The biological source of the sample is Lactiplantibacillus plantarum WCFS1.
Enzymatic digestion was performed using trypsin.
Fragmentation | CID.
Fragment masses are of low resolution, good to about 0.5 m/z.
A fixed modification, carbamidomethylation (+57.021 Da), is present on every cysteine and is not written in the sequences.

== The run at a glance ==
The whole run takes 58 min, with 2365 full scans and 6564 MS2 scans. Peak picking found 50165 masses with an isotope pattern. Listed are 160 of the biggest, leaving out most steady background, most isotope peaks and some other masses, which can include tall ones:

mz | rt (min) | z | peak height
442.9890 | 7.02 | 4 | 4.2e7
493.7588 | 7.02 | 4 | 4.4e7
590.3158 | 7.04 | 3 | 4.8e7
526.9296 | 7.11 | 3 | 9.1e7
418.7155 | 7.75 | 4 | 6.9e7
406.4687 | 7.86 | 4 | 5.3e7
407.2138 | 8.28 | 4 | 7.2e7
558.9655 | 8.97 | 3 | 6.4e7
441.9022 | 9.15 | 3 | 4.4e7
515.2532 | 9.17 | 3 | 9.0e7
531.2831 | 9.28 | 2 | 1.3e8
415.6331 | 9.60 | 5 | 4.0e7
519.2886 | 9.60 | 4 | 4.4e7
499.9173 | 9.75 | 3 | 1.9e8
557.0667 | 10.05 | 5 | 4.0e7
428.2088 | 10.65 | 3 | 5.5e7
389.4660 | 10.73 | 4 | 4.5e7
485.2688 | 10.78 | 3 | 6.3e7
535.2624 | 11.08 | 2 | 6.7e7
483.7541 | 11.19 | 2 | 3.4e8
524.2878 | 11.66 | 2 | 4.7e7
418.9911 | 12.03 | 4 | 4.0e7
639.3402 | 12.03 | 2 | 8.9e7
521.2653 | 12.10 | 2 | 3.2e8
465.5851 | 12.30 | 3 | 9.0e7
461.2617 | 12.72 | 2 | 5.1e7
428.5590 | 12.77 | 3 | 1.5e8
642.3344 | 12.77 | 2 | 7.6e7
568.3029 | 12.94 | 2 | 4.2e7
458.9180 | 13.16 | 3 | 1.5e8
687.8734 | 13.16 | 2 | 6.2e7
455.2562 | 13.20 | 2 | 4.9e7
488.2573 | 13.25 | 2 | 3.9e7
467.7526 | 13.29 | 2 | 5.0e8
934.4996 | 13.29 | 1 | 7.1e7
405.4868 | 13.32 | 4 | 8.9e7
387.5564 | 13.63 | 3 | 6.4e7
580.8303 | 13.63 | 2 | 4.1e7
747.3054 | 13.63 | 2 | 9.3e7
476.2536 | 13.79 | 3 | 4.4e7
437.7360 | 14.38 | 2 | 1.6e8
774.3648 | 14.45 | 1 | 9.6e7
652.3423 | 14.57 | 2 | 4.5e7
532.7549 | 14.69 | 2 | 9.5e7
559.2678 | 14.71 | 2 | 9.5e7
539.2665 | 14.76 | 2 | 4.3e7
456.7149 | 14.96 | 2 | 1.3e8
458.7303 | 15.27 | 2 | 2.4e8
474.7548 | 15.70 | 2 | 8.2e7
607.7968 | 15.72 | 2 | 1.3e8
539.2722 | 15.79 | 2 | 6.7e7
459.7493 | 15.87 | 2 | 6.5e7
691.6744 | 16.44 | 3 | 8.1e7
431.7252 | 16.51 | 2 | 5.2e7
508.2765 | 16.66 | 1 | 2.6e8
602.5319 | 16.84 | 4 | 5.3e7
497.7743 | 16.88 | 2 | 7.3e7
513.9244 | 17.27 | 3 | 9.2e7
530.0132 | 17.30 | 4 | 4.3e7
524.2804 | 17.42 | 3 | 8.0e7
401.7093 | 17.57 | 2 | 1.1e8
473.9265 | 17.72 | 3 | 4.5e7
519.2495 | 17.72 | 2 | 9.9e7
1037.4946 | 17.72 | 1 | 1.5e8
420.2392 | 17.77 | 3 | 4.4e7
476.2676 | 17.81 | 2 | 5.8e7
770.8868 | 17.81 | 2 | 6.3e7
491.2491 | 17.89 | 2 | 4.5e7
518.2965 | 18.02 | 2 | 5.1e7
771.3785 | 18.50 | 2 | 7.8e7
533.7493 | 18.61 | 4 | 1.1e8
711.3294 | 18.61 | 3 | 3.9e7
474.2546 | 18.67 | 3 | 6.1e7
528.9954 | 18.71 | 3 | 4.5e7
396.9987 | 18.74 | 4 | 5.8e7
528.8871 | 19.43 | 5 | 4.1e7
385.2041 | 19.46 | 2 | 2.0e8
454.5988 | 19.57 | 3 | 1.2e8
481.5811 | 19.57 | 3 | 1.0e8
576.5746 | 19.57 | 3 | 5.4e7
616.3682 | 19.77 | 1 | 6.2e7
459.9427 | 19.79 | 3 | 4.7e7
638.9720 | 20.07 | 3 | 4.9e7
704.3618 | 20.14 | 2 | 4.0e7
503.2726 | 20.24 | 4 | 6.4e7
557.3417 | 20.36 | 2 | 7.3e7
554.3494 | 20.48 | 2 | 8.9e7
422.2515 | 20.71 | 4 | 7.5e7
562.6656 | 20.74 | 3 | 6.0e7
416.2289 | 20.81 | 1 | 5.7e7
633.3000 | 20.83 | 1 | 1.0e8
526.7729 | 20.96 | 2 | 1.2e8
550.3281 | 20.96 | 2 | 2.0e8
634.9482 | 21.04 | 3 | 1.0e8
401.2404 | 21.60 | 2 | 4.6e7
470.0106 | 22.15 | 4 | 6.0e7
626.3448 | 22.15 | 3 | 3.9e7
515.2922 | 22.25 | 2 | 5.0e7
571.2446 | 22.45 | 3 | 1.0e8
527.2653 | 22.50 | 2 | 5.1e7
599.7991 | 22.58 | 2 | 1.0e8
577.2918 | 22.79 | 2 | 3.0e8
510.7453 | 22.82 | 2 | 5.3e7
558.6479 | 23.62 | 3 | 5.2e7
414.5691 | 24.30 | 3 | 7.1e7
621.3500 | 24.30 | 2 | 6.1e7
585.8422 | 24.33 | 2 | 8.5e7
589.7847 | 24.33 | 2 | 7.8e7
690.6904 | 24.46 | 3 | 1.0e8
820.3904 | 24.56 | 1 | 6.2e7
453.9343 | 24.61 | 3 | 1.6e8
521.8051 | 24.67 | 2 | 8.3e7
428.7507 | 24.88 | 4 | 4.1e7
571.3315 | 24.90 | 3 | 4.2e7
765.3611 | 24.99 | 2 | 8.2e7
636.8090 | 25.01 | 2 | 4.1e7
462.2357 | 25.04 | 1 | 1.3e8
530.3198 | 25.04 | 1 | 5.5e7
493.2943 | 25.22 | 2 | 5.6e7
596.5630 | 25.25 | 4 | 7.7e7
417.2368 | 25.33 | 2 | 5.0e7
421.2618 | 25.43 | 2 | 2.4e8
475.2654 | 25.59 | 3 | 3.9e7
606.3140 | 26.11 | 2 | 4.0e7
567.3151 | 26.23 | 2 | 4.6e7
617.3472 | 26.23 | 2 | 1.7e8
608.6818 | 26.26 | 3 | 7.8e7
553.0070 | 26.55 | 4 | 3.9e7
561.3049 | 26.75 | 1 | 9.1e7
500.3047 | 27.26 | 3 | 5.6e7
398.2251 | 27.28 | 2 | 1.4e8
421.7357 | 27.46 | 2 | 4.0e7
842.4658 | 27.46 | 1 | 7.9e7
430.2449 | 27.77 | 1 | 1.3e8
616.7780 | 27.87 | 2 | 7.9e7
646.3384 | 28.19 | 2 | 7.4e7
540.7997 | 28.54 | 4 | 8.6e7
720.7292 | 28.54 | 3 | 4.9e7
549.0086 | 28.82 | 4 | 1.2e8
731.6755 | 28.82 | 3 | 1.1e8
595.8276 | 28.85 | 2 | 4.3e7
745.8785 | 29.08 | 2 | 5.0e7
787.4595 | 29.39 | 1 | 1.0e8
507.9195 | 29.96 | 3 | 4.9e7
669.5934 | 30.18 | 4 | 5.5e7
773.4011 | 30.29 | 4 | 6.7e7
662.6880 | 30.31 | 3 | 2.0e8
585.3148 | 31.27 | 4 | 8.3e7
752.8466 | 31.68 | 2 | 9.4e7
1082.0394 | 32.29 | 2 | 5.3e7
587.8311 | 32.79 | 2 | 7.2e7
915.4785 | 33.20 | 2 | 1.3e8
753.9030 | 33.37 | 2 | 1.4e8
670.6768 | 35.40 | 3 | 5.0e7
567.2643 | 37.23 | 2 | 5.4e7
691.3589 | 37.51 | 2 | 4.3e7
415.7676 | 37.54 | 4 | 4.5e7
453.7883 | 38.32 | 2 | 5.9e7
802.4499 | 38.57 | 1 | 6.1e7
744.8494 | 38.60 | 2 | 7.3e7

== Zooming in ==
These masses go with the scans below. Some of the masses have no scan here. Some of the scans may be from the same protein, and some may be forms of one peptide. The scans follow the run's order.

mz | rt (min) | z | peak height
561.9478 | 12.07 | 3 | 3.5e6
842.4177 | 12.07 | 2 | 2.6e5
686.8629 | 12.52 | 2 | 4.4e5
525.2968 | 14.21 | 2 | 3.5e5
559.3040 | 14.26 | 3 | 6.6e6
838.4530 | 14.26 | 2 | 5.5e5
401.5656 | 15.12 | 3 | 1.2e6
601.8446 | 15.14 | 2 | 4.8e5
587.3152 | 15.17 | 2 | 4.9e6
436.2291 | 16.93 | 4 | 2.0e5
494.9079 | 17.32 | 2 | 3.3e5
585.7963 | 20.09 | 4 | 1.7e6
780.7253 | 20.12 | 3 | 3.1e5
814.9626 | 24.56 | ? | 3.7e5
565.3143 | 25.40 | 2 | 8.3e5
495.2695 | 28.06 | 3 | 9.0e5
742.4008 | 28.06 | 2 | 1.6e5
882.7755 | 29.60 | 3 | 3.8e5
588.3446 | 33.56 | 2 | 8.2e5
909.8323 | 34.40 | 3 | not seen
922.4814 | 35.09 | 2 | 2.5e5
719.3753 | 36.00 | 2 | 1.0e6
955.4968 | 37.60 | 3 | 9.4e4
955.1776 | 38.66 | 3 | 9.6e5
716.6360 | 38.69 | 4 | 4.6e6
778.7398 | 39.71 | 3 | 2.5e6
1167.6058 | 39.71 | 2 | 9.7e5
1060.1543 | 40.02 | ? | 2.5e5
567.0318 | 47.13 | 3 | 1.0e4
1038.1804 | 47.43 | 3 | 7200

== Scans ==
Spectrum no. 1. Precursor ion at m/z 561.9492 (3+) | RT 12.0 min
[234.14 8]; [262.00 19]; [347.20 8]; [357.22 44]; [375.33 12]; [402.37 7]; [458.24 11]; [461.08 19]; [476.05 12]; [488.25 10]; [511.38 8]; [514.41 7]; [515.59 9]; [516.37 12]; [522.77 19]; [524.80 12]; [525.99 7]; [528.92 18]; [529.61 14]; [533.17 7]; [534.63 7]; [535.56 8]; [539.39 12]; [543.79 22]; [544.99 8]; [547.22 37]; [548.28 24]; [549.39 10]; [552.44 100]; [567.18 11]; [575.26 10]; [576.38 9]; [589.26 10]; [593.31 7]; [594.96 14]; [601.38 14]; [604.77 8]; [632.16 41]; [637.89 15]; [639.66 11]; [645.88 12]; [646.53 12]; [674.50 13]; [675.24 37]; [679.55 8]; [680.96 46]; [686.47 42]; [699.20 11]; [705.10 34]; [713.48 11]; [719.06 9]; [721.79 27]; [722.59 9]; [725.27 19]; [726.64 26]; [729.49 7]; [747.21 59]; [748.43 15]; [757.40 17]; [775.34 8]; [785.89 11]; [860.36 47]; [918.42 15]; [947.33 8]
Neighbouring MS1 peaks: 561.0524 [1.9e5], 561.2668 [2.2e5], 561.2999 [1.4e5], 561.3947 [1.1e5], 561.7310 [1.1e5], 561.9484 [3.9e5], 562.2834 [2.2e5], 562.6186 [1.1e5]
Matched peaks:
601.38 y(12)^2+
686.47 y(14)^2+ +GI
721.79 y(15)^2+ +A
757.40 y(16)^2+ +A
785.89 y(17)^2+ +G
Matches:
1. IGAAGIGNSHEGSSTTPK [0.90]

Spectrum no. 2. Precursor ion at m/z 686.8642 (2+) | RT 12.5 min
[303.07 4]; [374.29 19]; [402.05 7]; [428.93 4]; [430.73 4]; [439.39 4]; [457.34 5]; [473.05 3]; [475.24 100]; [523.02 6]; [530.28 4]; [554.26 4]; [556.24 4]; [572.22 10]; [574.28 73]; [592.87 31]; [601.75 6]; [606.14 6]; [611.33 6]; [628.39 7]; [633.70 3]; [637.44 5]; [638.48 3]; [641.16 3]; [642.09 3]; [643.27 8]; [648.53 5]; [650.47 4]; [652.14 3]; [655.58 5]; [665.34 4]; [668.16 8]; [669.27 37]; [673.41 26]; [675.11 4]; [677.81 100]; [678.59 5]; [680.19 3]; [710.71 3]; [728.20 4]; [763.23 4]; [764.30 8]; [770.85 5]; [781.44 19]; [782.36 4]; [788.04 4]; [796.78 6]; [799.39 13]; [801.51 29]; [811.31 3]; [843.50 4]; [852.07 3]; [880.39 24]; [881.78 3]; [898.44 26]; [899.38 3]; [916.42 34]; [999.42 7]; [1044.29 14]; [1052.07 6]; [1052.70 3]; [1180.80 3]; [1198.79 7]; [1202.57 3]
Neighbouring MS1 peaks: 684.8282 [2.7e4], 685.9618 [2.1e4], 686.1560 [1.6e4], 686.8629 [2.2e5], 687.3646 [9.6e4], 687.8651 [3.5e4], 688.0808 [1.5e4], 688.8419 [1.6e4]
Matched peaks:
303.07 y(2) +QR
374.29 y(3) +A
475.24 y(4) +T
574.28 y(5) +V
673.41 y(6) +V
801.51 y(7) +Q
916.42 y(8) +D
1202.57 y(11) +GTQ
601.75 y(11)^2+
572.22 b(6)
799.39 b(8) +QV
898.44 b(9) +V
999.42 b(10) +T
556.24 y(5)-H2O
592.87 y(11)-H2O^2+
554.26 b(6)-H2O
781.44 b(8)-H2O
880.39 b(9)-H2O
677.81 p-H2O^2+
Matches:
1. VAGTQDQVVTAQR [0.99]

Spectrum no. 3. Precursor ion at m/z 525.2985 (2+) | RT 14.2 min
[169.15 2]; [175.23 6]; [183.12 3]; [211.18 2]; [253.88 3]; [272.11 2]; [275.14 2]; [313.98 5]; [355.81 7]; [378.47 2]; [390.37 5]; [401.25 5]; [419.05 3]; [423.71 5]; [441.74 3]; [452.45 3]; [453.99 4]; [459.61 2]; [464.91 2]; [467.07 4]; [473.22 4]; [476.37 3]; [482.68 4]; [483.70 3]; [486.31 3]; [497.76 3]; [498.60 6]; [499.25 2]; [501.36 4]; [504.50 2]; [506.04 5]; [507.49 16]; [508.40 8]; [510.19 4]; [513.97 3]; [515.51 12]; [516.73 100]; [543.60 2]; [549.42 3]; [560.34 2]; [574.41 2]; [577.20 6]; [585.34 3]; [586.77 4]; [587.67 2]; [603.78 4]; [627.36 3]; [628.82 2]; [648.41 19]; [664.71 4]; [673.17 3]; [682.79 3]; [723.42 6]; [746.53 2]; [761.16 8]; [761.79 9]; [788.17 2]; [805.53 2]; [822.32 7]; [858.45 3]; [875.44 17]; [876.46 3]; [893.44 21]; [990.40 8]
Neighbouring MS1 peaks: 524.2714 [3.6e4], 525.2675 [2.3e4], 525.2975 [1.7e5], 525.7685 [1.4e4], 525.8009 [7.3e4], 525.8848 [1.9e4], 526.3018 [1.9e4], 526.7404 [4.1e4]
Matched peaks:
175.23 y(1) +R
473.22 y(4) +ALN
723.42 y(6) +SY
822.32 y(7) +V
893.44 y(8) +A
577.20 b(5)
648.41 b(6) +A
761.16 b(7) +L
875.44 b(8) +N
272.11 y(2)-NH3
211.18 b(2)-NH3
560.34 b(5)-NH3
858.45 b(8)-NH3
516.73 p-H2O^2+
Matches:
1. RAVSYALNR [0.98]

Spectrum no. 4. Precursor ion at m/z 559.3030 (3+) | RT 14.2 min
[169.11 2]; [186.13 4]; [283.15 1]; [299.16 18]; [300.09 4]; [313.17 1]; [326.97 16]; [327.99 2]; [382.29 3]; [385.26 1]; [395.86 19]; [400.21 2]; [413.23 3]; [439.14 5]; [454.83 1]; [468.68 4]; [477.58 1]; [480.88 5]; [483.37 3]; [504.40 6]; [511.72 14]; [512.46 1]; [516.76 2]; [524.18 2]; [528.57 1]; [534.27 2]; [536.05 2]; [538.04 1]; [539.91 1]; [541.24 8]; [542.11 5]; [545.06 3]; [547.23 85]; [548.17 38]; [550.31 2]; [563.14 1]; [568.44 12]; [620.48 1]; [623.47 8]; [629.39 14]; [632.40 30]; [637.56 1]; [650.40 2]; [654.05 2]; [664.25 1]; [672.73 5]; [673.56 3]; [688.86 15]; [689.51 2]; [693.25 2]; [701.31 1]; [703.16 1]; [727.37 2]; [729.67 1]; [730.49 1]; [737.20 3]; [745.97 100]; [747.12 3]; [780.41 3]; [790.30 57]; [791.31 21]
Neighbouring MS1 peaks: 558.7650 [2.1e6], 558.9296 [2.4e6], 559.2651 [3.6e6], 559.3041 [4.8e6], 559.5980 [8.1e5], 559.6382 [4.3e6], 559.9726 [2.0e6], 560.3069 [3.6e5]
Matched peaks:
483.37 y(10)^2+
511.72 y(11)^2+ +G
568.44 y(12)^2+ +I
632.40 y(13)^2+ +Q
688.86 y(14)^2+ +L
745.97 y(15)^2+ +N
186.13 b(2) +GQ
413.23 b(4) +NL
541.24 b(5) +Q
Matches:
1. GQNLQIGGSATKTATTK [0.99]

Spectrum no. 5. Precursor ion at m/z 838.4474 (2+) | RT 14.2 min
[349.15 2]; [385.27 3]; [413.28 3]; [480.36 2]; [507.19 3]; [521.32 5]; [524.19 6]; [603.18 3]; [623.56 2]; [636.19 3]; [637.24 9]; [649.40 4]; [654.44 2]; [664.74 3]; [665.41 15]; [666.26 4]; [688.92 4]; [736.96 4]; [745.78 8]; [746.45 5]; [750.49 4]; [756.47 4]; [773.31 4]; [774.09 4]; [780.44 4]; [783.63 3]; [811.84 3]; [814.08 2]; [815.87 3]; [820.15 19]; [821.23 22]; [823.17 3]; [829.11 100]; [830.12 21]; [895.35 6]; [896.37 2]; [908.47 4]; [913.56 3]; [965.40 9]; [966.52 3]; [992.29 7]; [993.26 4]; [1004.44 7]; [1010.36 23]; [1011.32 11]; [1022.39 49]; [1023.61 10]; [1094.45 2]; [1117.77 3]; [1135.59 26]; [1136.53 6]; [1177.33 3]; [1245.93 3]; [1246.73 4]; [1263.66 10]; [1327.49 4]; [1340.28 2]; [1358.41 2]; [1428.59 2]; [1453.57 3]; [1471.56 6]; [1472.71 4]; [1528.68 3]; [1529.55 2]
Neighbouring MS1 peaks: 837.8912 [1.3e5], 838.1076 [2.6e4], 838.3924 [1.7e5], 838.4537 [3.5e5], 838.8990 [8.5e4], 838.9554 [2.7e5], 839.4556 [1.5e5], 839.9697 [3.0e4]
Matched peaks:
349.15 y(3) +TTK
521.32 y(5) +TA
649.40 y(6) +K
821.23 y(8) +AT
965.40 y(10) +GS
1022.39 y(11) +G
1135.59 y(12) +I
1263.66 y(13) +Q
688.92 y(14)^2+ +L
413.28 b(4)
654.44 b(6) +QI
1327.49 b(14)
1428.59 b(15) +T
1004.44 y(11)-H2O
524.19 b(5)-NH3
636.19 b(6)-H2O
637.24 b(6)-NH3
1010.36 b(11)-NH3
385.27 a(4)
829.11 p-H2O^2+
966.52 y(10) isotope
1011.32 b(11)-NH3 isotope
1136.53 y(12) isotope
Matches:
1. GQNLQIGGSATKTATTK [0.99]

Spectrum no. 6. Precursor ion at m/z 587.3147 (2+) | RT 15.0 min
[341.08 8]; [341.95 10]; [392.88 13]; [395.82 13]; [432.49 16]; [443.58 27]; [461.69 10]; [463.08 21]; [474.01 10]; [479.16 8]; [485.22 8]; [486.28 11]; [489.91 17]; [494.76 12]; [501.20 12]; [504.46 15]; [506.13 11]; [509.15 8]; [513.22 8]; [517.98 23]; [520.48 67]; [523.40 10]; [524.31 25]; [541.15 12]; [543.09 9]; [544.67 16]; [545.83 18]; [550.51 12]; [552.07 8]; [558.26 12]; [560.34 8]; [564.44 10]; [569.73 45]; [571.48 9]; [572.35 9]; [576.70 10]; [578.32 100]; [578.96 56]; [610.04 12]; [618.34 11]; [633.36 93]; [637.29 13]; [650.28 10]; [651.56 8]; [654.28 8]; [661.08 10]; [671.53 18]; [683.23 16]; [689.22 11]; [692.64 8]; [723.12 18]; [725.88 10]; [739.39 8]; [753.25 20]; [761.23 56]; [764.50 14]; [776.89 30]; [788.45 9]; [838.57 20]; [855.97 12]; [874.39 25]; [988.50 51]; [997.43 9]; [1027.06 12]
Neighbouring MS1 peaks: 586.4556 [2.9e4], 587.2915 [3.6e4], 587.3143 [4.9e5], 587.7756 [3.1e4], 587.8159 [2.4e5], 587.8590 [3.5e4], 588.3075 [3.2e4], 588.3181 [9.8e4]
Compared with scan 5, this peptide measures about 502.27 Da lighter. Shared peaks include scan 5's b(6). Shifted by that mass: scan 5's y(10) to 463.08 (y(5) here), y(11) to 520.48 (y(6) here), y(12) to 633.36 (y(7) here), y(13) to 761.23 (y(8) here).
Matched peaks:
463.08 y(5)
520.48 y(6) +G
633.36 y(7) +I
761.23 y(8) +Q
874.39 y(9) +L
988.50 y(10) +N
541.15 b(5)
654.28 b(6) +I
524.31 b(5)-NH3
637.29 b(6)-NH3
513.22 a(5)
578.32 p-H2O^2+
Matches:
1. GQNLQIGGSATK [0.99]

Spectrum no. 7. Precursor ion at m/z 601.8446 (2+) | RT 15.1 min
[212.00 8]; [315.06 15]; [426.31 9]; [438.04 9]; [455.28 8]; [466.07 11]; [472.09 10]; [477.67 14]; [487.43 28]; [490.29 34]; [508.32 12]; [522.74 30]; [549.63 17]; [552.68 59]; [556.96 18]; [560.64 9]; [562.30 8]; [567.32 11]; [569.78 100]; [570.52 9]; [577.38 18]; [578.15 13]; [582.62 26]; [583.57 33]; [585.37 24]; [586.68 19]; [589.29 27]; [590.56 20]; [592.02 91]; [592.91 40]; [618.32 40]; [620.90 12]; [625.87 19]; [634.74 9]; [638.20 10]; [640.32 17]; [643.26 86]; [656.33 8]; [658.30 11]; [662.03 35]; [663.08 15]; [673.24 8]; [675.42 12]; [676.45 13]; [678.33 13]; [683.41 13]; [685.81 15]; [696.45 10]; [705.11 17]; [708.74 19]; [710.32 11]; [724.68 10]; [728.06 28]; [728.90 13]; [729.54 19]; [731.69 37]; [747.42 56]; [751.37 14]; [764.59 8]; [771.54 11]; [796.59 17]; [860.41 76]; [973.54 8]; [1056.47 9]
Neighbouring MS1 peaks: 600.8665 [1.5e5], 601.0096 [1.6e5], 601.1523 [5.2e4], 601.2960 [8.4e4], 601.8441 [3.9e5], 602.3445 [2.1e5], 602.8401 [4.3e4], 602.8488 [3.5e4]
Matched peaks:
490.29 y(4)
618.32 y(5) +K
747.42 y(6) +E
860.41 y(7) +I
973.54 y(8) +I
487.43 y(8)^2+
585.37 b(6)
1056.47 b(10)
567.32 b(6)-H2O
696.45 b(7)-NH3
Matches:
1. GTAIIEKPM[Oxidation]VK [0.99]

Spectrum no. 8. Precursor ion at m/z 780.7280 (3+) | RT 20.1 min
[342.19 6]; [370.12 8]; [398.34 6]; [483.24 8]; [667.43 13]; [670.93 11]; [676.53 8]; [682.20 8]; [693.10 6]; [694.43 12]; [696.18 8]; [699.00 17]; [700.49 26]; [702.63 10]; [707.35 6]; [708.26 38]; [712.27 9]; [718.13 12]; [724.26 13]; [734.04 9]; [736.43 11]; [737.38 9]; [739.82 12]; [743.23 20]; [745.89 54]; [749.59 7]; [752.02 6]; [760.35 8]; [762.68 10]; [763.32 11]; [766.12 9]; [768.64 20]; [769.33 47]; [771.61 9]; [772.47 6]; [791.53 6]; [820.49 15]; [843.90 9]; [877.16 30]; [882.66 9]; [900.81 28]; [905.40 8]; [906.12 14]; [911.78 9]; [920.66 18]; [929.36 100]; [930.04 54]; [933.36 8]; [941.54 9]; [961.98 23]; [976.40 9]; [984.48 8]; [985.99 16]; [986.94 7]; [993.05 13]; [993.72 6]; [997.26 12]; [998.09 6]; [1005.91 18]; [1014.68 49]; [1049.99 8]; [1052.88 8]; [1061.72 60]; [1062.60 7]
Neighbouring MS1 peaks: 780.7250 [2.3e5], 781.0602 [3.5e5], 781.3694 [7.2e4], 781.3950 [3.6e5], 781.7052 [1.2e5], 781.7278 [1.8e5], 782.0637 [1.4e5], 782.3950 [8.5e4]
Compared with scan 1, the neutral mass is about 656.34 Da heavier. Moved by the same mass, divided by the ion's charge: that scan's y(12)^2+ to 929.36 (y(18)^2+ here), y(14)^2+ to 1014.68 (y(20)^2+ here), y(15)^2+ to 1049.99 (y(21)^2+ here).
Matched peaks:
667.43 y(13)^2+
843.90 y(16)^2+ +SHE
929.36 y(18)^2+ +GN
985.99 y(19)^2+ +I
1014.68 y(20)^2+ +G
1049.99 y(21)^2+ +A
743.23 y(23)^3+ +GA
370.12 b(5)
483.24 b(6) +I
769.33 b(17)^2+
911.78 b(20)^2+ +KGV
993.05 b(21)^2+ +Y
1061.72 b(22)^2+ +H
708.26 b(22)^3+
745.89 b(23)^3+ +L
791.53 y(15)-H2O^2+
760.35 b(17)-H2O^2+
342.19 a(5)
724.26 y(22)^3+ or b(9)-NH3
Matches:
1. IGAAGIGNSHEGSSTTPKGVYHLS [0.90]

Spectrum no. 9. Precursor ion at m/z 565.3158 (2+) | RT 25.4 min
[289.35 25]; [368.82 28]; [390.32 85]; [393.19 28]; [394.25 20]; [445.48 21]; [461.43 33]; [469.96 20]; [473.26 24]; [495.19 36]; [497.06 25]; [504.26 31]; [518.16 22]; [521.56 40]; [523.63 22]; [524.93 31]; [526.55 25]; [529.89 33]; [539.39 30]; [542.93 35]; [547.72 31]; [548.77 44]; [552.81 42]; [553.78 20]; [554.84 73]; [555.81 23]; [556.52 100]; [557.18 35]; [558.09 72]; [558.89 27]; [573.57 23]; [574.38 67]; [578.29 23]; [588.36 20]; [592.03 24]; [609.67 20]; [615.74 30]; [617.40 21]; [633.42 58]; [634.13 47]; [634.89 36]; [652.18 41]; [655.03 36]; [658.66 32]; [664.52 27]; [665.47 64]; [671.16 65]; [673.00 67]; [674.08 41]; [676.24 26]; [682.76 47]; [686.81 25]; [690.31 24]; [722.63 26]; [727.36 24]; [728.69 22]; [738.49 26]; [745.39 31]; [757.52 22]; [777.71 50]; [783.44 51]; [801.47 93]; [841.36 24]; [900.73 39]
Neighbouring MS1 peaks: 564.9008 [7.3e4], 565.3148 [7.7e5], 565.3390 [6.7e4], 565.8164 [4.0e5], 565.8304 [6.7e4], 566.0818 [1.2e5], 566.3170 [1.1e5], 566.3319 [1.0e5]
Matched peaks:
289.35 y(3) +AAK
390.32 y(4) +T
461.43 y(5) +A
574.38 y(6) +L
801.47 y(8) +NI
900.73 y(9) +V
841.36 b(8)
556.52 p-H2O^2+
Matches:
1. DNVNILATAAK [0.99]

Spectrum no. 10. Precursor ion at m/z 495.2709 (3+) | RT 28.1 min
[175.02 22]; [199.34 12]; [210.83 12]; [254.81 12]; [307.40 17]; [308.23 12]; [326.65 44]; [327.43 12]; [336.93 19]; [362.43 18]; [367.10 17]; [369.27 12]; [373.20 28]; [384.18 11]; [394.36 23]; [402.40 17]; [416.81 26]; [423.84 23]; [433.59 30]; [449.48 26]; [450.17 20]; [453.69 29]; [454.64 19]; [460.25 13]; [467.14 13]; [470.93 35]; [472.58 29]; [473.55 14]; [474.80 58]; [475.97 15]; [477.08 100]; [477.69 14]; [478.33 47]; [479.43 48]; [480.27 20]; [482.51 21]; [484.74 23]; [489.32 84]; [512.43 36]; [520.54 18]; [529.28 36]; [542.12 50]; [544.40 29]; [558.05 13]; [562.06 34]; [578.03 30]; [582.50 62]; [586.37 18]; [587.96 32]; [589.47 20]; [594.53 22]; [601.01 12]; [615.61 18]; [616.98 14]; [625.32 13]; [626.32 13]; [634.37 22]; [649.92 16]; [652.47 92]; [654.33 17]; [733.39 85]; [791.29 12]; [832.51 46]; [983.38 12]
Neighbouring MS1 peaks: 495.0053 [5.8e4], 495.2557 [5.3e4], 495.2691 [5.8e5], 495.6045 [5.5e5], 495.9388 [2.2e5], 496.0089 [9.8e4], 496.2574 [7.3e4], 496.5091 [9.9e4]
Matched peaks:
175.02 y(1) +R
402.40 y(3) +VQ
489.32 y(4) +S
652.47 y(5) +Y
586.37 b(6)
733.39 b(7) +F
832.51 b(8) +V
416.81 b(8)^2+
542.12 b(10)^2+ +YS
634.37 y(5)-H2O
582.50 b(11)-H2O^2+
Matches:
1. KVTAADFVYSVQR [0.99]

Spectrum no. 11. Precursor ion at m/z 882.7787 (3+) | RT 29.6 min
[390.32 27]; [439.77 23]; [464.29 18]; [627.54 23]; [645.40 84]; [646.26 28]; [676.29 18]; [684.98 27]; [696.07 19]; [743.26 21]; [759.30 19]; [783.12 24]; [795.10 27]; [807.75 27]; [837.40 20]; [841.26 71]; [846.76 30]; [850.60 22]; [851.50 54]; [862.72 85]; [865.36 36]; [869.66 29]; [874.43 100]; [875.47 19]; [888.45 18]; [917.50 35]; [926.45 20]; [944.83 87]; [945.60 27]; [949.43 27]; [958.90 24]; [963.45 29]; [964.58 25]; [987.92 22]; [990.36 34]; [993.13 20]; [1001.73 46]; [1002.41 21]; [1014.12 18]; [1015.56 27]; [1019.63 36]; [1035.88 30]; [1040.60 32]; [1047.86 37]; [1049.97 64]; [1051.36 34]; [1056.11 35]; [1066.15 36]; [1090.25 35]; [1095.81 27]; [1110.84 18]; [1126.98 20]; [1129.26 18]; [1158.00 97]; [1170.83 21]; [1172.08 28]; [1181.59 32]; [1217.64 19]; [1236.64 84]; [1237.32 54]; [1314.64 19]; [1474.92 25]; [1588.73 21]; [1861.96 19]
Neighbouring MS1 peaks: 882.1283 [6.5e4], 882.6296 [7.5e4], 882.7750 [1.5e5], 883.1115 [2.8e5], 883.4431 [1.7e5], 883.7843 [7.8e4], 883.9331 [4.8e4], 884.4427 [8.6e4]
Matched peaks:
645.40 y(6)
759.30 y(7) +N
874.43 y(8) +D
850.60 b(7)
1588.73 b(15)
795.10 b(15)^2+
851.50 b(16)^2+ +I
944.83 b(18)^2+ +AD
1001.73 b(19)^2+ +N
1049.97 b(20)^2+ +P
1158.00 b(22)^2+ +SQ
1236.64 b(24)^2+ +AS
963.45 b(8) or y(19)^2+
646.26 y(6) isotope
875.47 y(8) isotope
Matches:
1. KYQSVDEIPDGATIAIADNPSQASR [0.90]

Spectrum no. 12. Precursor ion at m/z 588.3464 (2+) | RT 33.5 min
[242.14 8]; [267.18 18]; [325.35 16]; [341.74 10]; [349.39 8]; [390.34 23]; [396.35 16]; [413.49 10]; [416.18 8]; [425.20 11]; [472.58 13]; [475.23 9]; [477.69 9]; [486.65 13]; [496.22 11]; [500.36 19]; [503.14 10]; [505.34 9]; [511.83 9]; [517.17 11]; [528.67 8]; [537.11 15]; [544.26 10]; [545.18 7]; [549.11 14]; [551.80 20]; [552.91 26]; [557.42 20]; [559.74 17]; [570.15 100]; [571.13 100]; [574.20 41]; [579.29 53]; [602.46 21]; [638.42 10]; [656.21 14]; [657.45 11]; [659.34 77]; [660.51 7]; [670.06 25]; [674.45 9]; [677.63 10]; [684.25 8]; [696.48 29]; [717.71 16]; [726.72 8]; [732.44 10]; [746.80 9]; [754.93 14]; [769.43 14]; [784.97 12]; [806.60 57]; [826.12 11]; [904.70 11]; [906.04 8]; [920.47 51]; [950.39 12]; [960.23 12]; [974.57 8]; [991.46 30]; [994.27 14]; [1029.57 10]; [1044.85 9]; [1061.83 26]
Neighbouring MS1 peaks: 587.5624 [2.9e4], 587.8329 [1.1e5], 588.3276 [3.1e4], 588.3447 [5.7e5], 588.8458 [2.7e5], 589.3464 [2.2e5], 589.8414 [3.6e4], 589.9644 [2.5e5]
Matched peaks:
390.34 y(4)
503.14 y(5) +L
602.46 y(6) +V
659.34 y(7) +G
806.60 y(8) +F
920.47 y(9) +N
991.46 y(10) +A
496.22 y(10)^2+
517.17 b(5)
574.20 b(6) +G
1029.57 b(11)
656.21 b(7)-NH3
769.43 b(8)-NH3
579.29 p-H2O^2+
660.51 y(7) isotope
Matches:
1. LAANFGVLGSVK [0.99]

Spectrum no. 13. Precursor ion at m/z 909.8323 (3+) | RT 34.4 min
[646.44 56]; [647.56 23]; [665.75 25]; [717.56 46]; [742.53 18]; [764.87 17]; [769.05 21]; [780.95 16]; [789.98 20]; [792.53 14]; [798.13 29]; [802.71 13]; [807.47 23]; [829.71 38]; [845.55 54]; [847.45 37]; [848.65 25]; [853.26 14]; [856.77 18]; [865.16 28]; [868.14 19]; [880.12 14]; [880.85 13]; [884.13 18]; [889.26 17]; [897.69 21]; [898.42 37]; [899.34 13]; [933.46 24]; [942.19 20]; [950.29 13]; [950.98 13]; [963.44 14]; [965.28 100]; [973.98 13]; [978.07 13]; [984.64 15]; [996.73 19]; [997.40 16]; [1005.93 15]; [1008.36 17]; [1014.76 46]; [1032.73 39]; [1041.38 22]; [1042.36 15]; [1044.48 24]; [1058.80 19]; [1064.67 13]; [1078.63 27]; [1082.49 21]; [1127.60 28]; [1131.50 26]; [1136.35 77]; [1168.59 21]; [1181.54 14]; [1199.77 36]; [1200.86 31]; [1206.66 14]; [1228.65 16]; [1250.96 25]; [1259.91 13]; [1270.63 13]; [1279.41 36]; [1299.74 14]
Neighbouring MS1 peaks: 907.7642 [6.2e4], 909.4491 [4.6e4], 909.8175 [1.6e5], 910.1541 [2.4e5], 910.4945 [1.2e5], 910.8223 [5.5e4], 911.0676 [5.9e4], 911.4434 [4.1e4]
Matched peaks:
646.44 y(6)
717.56 y(7) +A
845.55 y(8) +Q
1044.48 y(10) +QA
1131.50 y(11) +S
829.71 y(15)^2+
865.16 y(16)^2+ +A
965.28 y(18)^2+ +VT
1014.76 y(19)^2+ +V
1078.63 y(20)^2+ +Q
1136.35 y(21)^2+ +D
1250.96 y(23)^2+ +TQ
1279.41 y(24)^2+ +G
898.42 b(9)
742.53 b(14)^2+
942.19 b(18)^2+
1181.54 b(12)-NH3
1032.73 b(20)-H2O^2+
647.56 y(6) isotope
899.34 b(9) isotope
Matches:
1. VAGTQDQVVTAQRELSQAQAGLTTVR [0.90]

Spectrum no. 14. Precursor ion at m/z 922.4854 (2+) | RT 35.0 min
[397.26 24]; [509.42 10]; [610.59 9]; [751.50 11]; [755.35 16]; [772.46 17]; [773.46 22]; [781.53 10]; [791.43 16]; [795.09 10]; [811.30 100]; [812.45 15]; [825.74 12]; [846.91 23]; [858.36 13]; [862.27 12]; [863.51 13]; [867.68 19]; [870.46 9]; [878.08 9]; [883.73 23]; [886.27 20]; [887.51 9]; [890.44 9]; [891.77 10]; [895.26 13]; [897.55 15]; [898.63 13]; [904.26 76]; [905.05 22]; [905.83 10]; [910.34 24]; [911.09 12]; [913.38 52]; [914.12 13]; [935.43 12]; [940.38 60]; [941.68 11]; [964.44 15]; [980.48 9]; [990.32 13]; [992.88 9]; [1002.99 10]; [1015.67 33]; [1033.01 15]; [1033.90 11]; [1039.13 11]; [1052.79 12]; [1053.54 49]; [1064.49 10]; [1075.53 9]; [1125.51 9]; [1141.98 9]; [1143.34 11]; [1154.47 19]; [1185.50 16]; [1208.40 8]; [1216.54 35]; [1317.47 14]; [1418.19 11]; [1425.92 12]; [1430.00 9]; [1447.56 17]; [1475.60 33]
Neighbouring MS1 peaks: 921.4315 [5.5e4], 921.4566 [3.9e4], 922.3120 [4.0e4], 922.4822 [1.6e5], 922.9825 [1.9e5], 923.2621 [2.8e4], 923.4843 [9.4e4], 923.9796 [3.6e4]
Matched peaks:
397.26 y(3) +YSK
811.30 y(7)
940.38 y(8) +E
1053.54 y(9) +L
1216.54 y(10) +Y
1317.47 y(11) +T
1475.60 y(13) +GT
795.09 y(14)^2+ +L
791.43 b(8)
904.26 b(9) +L
1447.56 b(14)
773.46 b(8)-H2O
913.38 p-H2O^2+
812.45 y(7) isotope
Matches:
1. LAALGTTYLEPM[Oxidation]GIYSK [0.99]

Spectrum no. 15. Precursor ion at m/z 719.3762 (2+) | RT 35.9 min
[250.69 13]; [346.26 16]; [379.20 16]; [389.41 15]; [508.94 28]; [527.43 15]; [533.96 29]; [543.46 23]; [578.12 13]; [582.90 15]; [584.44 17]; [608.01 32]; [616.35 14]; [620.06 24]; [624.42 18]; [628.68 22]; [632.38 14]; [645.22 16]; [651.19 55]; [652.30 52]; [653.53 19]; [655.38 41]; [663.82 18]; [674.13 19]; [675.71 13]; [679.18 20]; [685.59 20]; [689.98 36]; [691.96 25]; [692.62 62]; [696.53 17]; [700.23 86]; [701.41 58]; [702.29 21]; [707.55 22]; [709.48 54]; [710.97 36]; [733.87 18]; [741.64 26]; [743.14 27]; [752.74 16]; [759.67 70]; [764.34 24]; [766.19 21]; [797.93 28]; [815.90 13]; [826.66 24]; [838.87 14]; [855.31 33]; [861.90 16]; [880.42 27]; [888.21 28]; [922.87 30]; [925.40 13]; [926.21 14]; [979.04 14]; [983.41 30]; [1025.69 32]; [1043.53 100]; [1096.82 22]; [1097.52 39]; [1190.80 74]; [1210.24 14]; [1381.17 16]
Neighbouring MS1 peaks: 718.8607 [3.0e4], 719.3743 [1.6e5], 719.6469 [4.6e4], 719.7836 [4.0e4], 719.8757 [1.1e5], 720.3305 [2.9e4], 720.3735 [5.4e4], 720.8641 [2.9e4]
Matched peaks:
645.22 y(5)
855.31 y(7) +PL
983.41 y(8) +K
1097.52 y(9) +N
880.42 b(8)
1043.53 b(9) +Y
Matches:
1. ININKPLSYFDN [0.99]

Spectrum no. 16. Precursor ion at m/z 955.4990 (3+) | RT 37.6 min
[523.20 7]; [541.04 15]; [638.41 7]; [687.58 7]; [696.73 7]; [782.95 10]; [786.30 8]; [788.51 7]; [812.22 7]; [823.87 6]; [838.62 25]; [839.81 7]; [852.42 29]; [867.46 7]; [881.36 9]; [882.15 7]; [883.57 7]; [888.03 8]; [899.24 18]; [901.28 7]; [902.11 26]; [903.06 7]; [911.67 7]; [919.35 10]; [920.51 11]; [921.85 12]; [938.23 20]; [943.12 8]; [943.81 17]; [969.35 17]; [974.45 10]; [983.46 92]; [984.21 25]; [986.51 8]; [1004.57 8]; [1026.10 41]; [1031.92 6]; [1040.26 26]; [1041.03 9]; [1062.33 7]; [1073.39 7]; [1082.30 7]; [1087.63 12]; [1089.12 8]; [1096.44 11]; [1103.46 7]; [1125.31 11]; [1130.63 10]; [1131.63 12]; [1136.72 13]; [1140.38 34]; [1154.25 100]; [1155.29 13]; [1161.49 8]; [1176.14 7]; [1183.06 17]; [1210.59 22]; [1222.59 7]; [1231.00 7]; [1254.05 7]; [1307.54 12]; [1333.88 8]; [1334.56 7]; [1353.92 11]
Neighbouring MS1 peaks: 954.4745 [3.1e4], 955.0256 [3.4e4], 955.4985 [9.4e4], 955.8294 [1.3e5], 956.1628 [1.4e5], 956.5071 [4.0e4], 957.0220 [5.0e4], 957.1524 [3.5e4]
Matched peaks: -
Matches: unidentified

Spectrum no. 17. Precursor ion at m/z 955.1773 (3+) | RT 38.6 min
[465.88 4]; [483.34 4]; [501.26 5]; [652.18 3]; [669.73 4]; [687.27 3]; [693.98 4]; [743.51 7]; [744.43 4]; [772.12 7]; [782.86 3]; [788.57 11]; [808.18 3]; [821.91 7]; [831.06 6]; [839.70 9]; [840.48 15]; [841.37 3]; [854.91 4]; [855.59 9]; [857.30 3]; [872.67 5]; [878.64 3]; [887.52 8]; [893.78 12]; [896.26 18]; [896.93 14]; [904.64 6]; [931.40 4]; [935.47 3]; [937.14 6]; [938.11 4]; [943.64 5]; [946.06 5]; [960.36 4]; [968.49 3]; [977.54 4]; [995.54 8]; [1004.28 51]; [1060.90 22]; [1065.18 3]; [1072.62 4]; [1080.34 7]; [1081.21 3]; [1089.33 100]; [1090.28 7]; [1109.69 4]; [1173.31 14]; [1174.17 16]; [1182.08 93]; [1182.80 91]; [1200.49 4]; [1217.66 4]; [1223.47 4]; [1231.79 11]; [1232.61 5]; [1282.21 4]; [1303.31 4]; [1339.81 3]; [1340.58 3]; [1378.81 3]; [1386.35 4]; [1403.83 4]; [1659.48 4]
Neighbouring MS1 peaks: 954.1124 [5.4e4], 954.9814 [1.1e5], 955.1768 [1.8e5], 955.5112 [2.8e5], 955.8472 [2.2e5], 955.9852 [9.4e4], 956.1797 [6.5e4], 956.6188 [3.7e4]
Matched peaks:
872.67 y(7)
1072.62 y(9) +SI
693.98 y(12)^2+ +SVQ
772.12 y(14)^2+ +GV
904.64 y(16)^2+ +QH
1004.28 y(18)^2+ +AQ
1089.33 y(20)^2+ +GL
1231.79 y(22)^2+ +VW
1282.21 y(23)^2+ +T
1339.81 y(24)^2+ +D
893.78 y(24)^3+
501.26 b(5)
687.27 b(6) +W
857.30 b(8) +GL
1378.81 b(13)
896.93 b(17)^2+
788.57 y(21)^3+ or b(22)^3+
840.48 y(15)^2+ or b(8)-NH3
855.59 y(7)-NH3 or y(23)^3+
1060.90 y(19)^2+ or b(20)^2+
1173.31 y(21)-H2O^2+ or b(22)-NH3^2+
1182.08 y(21)^2+ or b(22)^2+
Matches:
1. ANDTVWGLAQQHGVSVQSIEKLNQIK [0.99]

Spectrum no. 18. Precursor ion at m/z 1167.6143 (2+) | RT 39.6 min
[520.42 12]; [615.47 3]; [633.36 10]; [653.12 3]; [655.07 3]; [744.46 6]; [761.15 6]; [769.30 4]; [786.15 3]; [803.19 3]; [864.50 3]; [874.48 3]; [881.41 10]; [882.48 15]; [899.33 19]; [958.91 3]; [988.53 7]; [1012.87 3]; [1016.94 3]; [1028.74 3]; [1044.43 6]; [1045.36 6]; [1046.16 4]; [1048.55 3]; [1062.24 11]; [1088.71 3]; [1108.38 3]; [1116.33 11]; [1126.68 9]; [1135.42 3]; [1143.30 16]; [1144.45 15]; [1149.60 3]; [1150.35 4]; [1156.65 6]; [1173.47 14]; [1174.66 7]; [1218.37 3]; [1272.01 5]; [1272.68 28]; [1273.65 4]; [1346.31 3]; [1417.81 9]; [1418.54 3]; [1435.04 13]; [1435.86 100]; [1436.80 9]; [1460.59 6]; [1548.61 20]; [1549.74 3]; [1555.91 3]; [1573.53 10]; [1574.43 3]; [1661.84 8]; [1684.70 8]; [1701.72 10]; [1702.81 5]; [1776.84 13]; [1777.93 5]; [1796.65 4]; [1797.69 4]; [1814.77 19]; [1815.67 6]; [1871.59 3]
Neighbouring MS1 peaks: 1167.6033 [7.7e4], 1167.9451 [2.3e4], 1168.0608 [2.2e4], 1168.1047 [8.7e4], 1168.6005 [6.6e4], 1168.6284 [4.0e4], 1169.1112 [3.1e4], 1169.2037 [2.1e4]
Compared with scan 6, this peptide measures about 1160.60 Da heavier. Recurring here: that scan's y(6), y(7), y(8), y(9) and y(10). Shifted by that mass: scan 6's b(5) to 1701.72 (b(16) here), b(6) to 1814.77 (b(17) here).
Matched peaks:
520.42 y(6)
633.36 y(7) +I
761.15 y(8) +Q
874.48 y(9) +L
988.53 y(10) +N
1116.33 y(11) +Q
1173.47 y(12) +G
1272.68 y(13) +V
1435.86 y(14) +Y
1548.61 y(15) +I
1661.84 y(16) +L
1776.84 y(17) +D
1088.71 y(21)^2+
786.15 b(8)
899.33 b(9) +I
1062.24 b(10) +Y
1218.37 b(12) +VG
1460.59 b(14) +QN
1573.53 b(15) +L
1701.72 b(16) +Q
1814.77 b(17) +I
1418.54 y(14)-NH3
655.07 b(7)-H2O
769.30 b(8)-NH3
881.41 b(9)-H2O
882.48 b(9)-NH3
1044.43 b(10)-H2O
1045.36 b(10)-NH3
1143.30 b(11)-H2O
1684.70 b(16)-NH3
1174.66 y(12) isotope
1273.65 y(13) isotope
1436.80 y(14) isotope
1549.74 y(15) isotope
1574.43 b(15) isotope
1702.81 b(16) isotope
1777.93 y(17) isotope
1815.67 b(17) isotope
Matches:
1. ASDGNIDLIYVGQNLQIGGSATK [0.99]

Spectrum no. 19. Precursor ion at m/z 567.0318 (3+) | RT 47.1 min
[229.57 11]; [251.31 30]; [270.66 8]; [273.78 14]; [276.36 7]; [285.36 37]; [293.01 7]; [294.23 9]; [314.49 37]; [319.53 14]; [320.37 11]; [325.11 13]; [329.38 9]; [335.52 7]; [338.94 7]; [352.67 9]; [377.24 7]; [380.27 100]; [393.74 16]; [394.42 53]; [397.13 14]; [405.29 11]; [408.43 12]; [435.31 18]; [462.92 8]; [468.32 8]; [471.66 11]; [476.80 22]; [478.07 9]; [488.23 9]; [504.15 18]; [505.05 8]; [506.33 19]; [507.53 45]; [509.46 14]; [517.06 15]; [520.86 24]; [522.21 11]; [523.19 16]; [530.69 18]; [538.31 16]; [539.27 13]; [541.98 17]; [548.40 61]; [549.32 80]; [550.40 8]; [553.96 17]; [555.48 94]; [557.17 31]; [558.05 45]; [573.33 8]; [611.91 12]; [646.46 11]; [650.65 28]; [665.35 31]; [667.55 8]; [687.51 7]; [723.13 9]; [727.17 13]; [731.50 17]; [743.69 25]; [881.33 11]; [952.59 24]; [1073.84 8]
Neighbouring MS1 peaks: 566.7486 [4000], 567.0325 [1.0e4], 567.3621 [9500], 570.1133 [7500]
Matched peaks: -
Matches: none found

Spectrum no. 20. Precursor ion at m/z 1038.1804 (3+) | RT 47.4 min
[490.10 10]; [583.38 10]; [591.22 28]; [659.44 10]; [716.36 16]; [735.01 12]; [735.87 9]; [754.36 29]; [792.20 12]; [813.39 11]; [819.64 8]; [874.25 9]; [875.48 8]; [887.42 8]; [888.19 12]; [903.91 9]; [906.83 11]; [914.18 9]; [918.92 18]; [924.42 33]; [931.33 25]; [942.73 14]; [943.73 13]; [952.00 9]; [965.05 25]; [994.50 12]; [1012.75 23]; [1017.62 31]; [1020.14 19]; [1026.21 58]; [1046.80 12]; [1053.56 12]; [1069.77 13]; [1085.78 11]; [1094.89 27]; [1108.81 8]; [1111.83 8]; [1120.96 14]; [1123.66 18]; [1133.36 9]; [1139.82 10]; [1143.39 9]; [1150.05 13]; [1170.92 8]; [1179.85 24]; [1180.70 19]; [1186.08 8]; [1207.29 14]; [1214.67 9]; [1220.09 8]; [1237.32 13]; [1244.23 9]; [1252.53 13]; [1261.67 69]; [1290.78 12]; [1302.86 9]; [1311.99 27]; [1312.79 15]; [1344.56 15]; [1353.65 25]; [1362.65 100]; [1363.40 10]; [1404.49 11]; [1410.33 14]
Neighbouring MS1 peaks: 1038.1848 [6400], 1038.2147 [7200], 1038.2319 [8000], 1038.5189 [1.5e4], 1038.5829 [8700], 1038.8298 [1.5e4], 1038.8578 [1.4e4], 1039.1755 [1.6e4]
Matched peaks:
490.10 y(4)
591.22 y(5) +T
754.36 y(6) +Y
924.42 y(8) +GL
1053.56 y(9) +E
813.39 b(8)
792.20 b(16)^2+
965.05 b(19)^2+ +AQF
1094.89 b(21)^2+ +ME
1123.66 b(22)^2+ +G
1261.67 b(24)^2+ +LY
1311.99 b(25)^2+ +T
1362.65 b(26)^2+ +T
1170.92 b(23)-H2O^2+
Matches:
1. TADPNKADDIASQAAIAQFMEGLYTTNQK [0.90]

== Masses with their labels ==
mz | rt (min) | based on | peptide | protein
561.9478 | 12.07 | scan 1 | IGAAGIGNSHEGSSTTPK | L,D-transpeptidase family protein (A0A151G4D3)
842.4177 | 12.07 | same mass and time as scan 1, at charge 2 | IGAAGIGNSHEGSSTTPK | L,D-transpeptidase family protein (A0A151G4D3)
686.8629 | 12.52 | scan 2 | VAGTQDQVVTAQR | Cell surface protein, LPXTG-motif cell wall anchor (F9US24)
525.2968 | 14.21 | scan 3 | RAVSYALNR | Oligopeptide ABC transporter,oligopeptide-binding protein (F9US48)
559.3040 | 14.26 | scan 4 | GQNLQIGGSATKTATTK | Extracellular protein, NlpC/P60 family,gamma-D-glutamate-meso-diaminopimelate muropeptidase (F9UQA0)
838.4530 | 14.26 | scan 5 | GQNLQIGGSATKTATTK | Extracellular protein, NlpC/P60 family,gamma-D-glutamate-meso-diaminopimelate muropeptidase (F9UQA0)
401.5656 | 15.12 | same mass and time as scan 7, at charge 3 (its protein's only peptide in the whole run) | GTAIIEKPM[Oxidation]VK | rpmI (rests on one peptide)
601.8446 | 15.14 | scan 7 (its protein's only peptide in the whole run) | GTAIIEKPM[Oxidation]VK | rpmI (rests on one peptide)
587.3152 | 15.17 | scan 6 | GQNLQIGGSATK | Extracellular protein, NlpC/P60 family,gamma-D-glutamate-meso-diaminopimelate muropeptidase (F9UQA0)
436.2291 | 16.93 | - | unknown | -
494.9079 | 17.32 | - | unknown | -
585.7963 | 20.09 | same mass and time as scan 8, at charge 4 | IGAAGIGNSHEGSSTTPKGVYHLS | L,D-transpeptidase family protein (A0A151G4D3)
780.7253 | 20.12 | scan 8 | IGAAGIGNSHEGSSTTPKGVYHLS | L,D-transpeptidase family protein (A0A151G4D3)
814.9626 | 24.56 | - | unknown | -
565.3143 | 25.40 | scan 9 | DNVNILATAAK | D-methionine ABC transporter, substrate binding protein (F9UPA0)
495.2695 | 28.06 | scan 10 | KVTAADFVYSVQR | Oligopeptide ABC transporter,oligopeptide-binding protein (F9US48)
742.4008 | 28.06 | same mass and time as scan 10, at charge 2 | KVTAADFVYSVQR | Oligopeptide ABC transporter,oligopeptide-binding protein (F9US48)
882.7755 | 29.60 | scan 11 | KYQSVDEIPDGATIAIADNPSQASR | D-methionine ABC transporter, substrate binding protein (F9UPA0)
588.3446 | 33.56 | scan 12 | LAANFGVLGSVK | D-methionine ABC transporter, substrate binding protein (F9UPA0)
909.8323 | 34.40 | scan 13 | VAGTQDQVVTAQRELSQAQAGLTTVR | Cell surface protein, LPXTG-motif cell wall anchor (F9US24)
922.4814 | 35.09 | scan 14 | LAALGTTYLEPM[Oxidation]GIYSK | D-methionine ABC transporter, substrate binding protein (F9UPA0)
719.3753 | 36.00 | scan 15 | ININKPLSYFDN | D-methionine ABC transporter, substrate binding protein (F9UPA0)
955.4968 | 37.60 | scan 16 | unknown | -
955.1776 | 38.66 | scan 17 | ANDTVWGLAQQHGVSVQSIEKLNQIK | Extracellular protein, NlpC/P60 family,gamma-D-glutamate-meso-diaminopimelate muropeptidase (F9UQA0)
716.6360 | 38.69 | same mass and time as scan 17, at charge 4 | ANDTVWGLAQQHGVSVQSIEKLNQIK | Extracellular protein, NlpC/P60 family,gamma-D-glutamate-meso-diaminopimelate muropeptidase (F9UQA0)
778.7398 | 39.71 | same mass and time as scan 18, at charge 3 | ASDGNIDLIYVGQNLQIGGSATK | Extracellular protein, NlpC/P60 family,gamma-D-glutamate-meso-diaminopimelate muropeptidase (F9UQA0)
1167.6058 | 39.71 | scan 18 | ASDGNIDLIYVGQNLQIGGSATK | Extracellular protein, NlpC/P60 family,gamma-D-glutamate-meso-diaminopimelate muropeptidase (F9UQA0)
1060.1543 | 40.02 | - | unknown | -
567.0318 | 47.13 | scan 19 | unknown | -
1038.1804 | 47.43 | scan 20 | TADPNKADDIASQAAIAQFMEGLYTTNQK | Oligopeptide ABC transporter,oligopeptide-binding protein (F9US48)

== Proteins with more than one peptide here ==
- Scans 1 and 8: 2 peptides of L,D-transpeptidase family protein (JH395_10525, A0A151G4D3). These scans cover residues 177-200 of its 325 residues.
- Scans 2 and 13: 2 peptides of Cell surface protein, LPXTG-motif cell wall anchor (lp_2940, F9US24). These scans cover residues 252-277 of its 419 residues.
- Scans 3, 10 and 20: 3 peptides of Oligopeptide ABC transporter,oligopeptide-binding protein (lp_0018, F9US48). These scans cover residues 43-71, 107-119 and 309-317 of its 538 residues.
- Scans 4, 5, 6, 17 and 18: 4 peptides of Extracellular protein, NlpC/P60 family,gamma-D-glutamate-meso-diaminopimelate muropeptidase (lp_2162, F9UQA0). These scans cover residues 37-90 of its 496 residues.
- Scans 9, 11, 12, 14 and 15: 5 peptides of D-methionine ABC transporter, substrate binding protein (lp_1746, F9UPA0). These scans cover residues 108-149, 162-173, 232-242 and 274-285 of its 285 residues.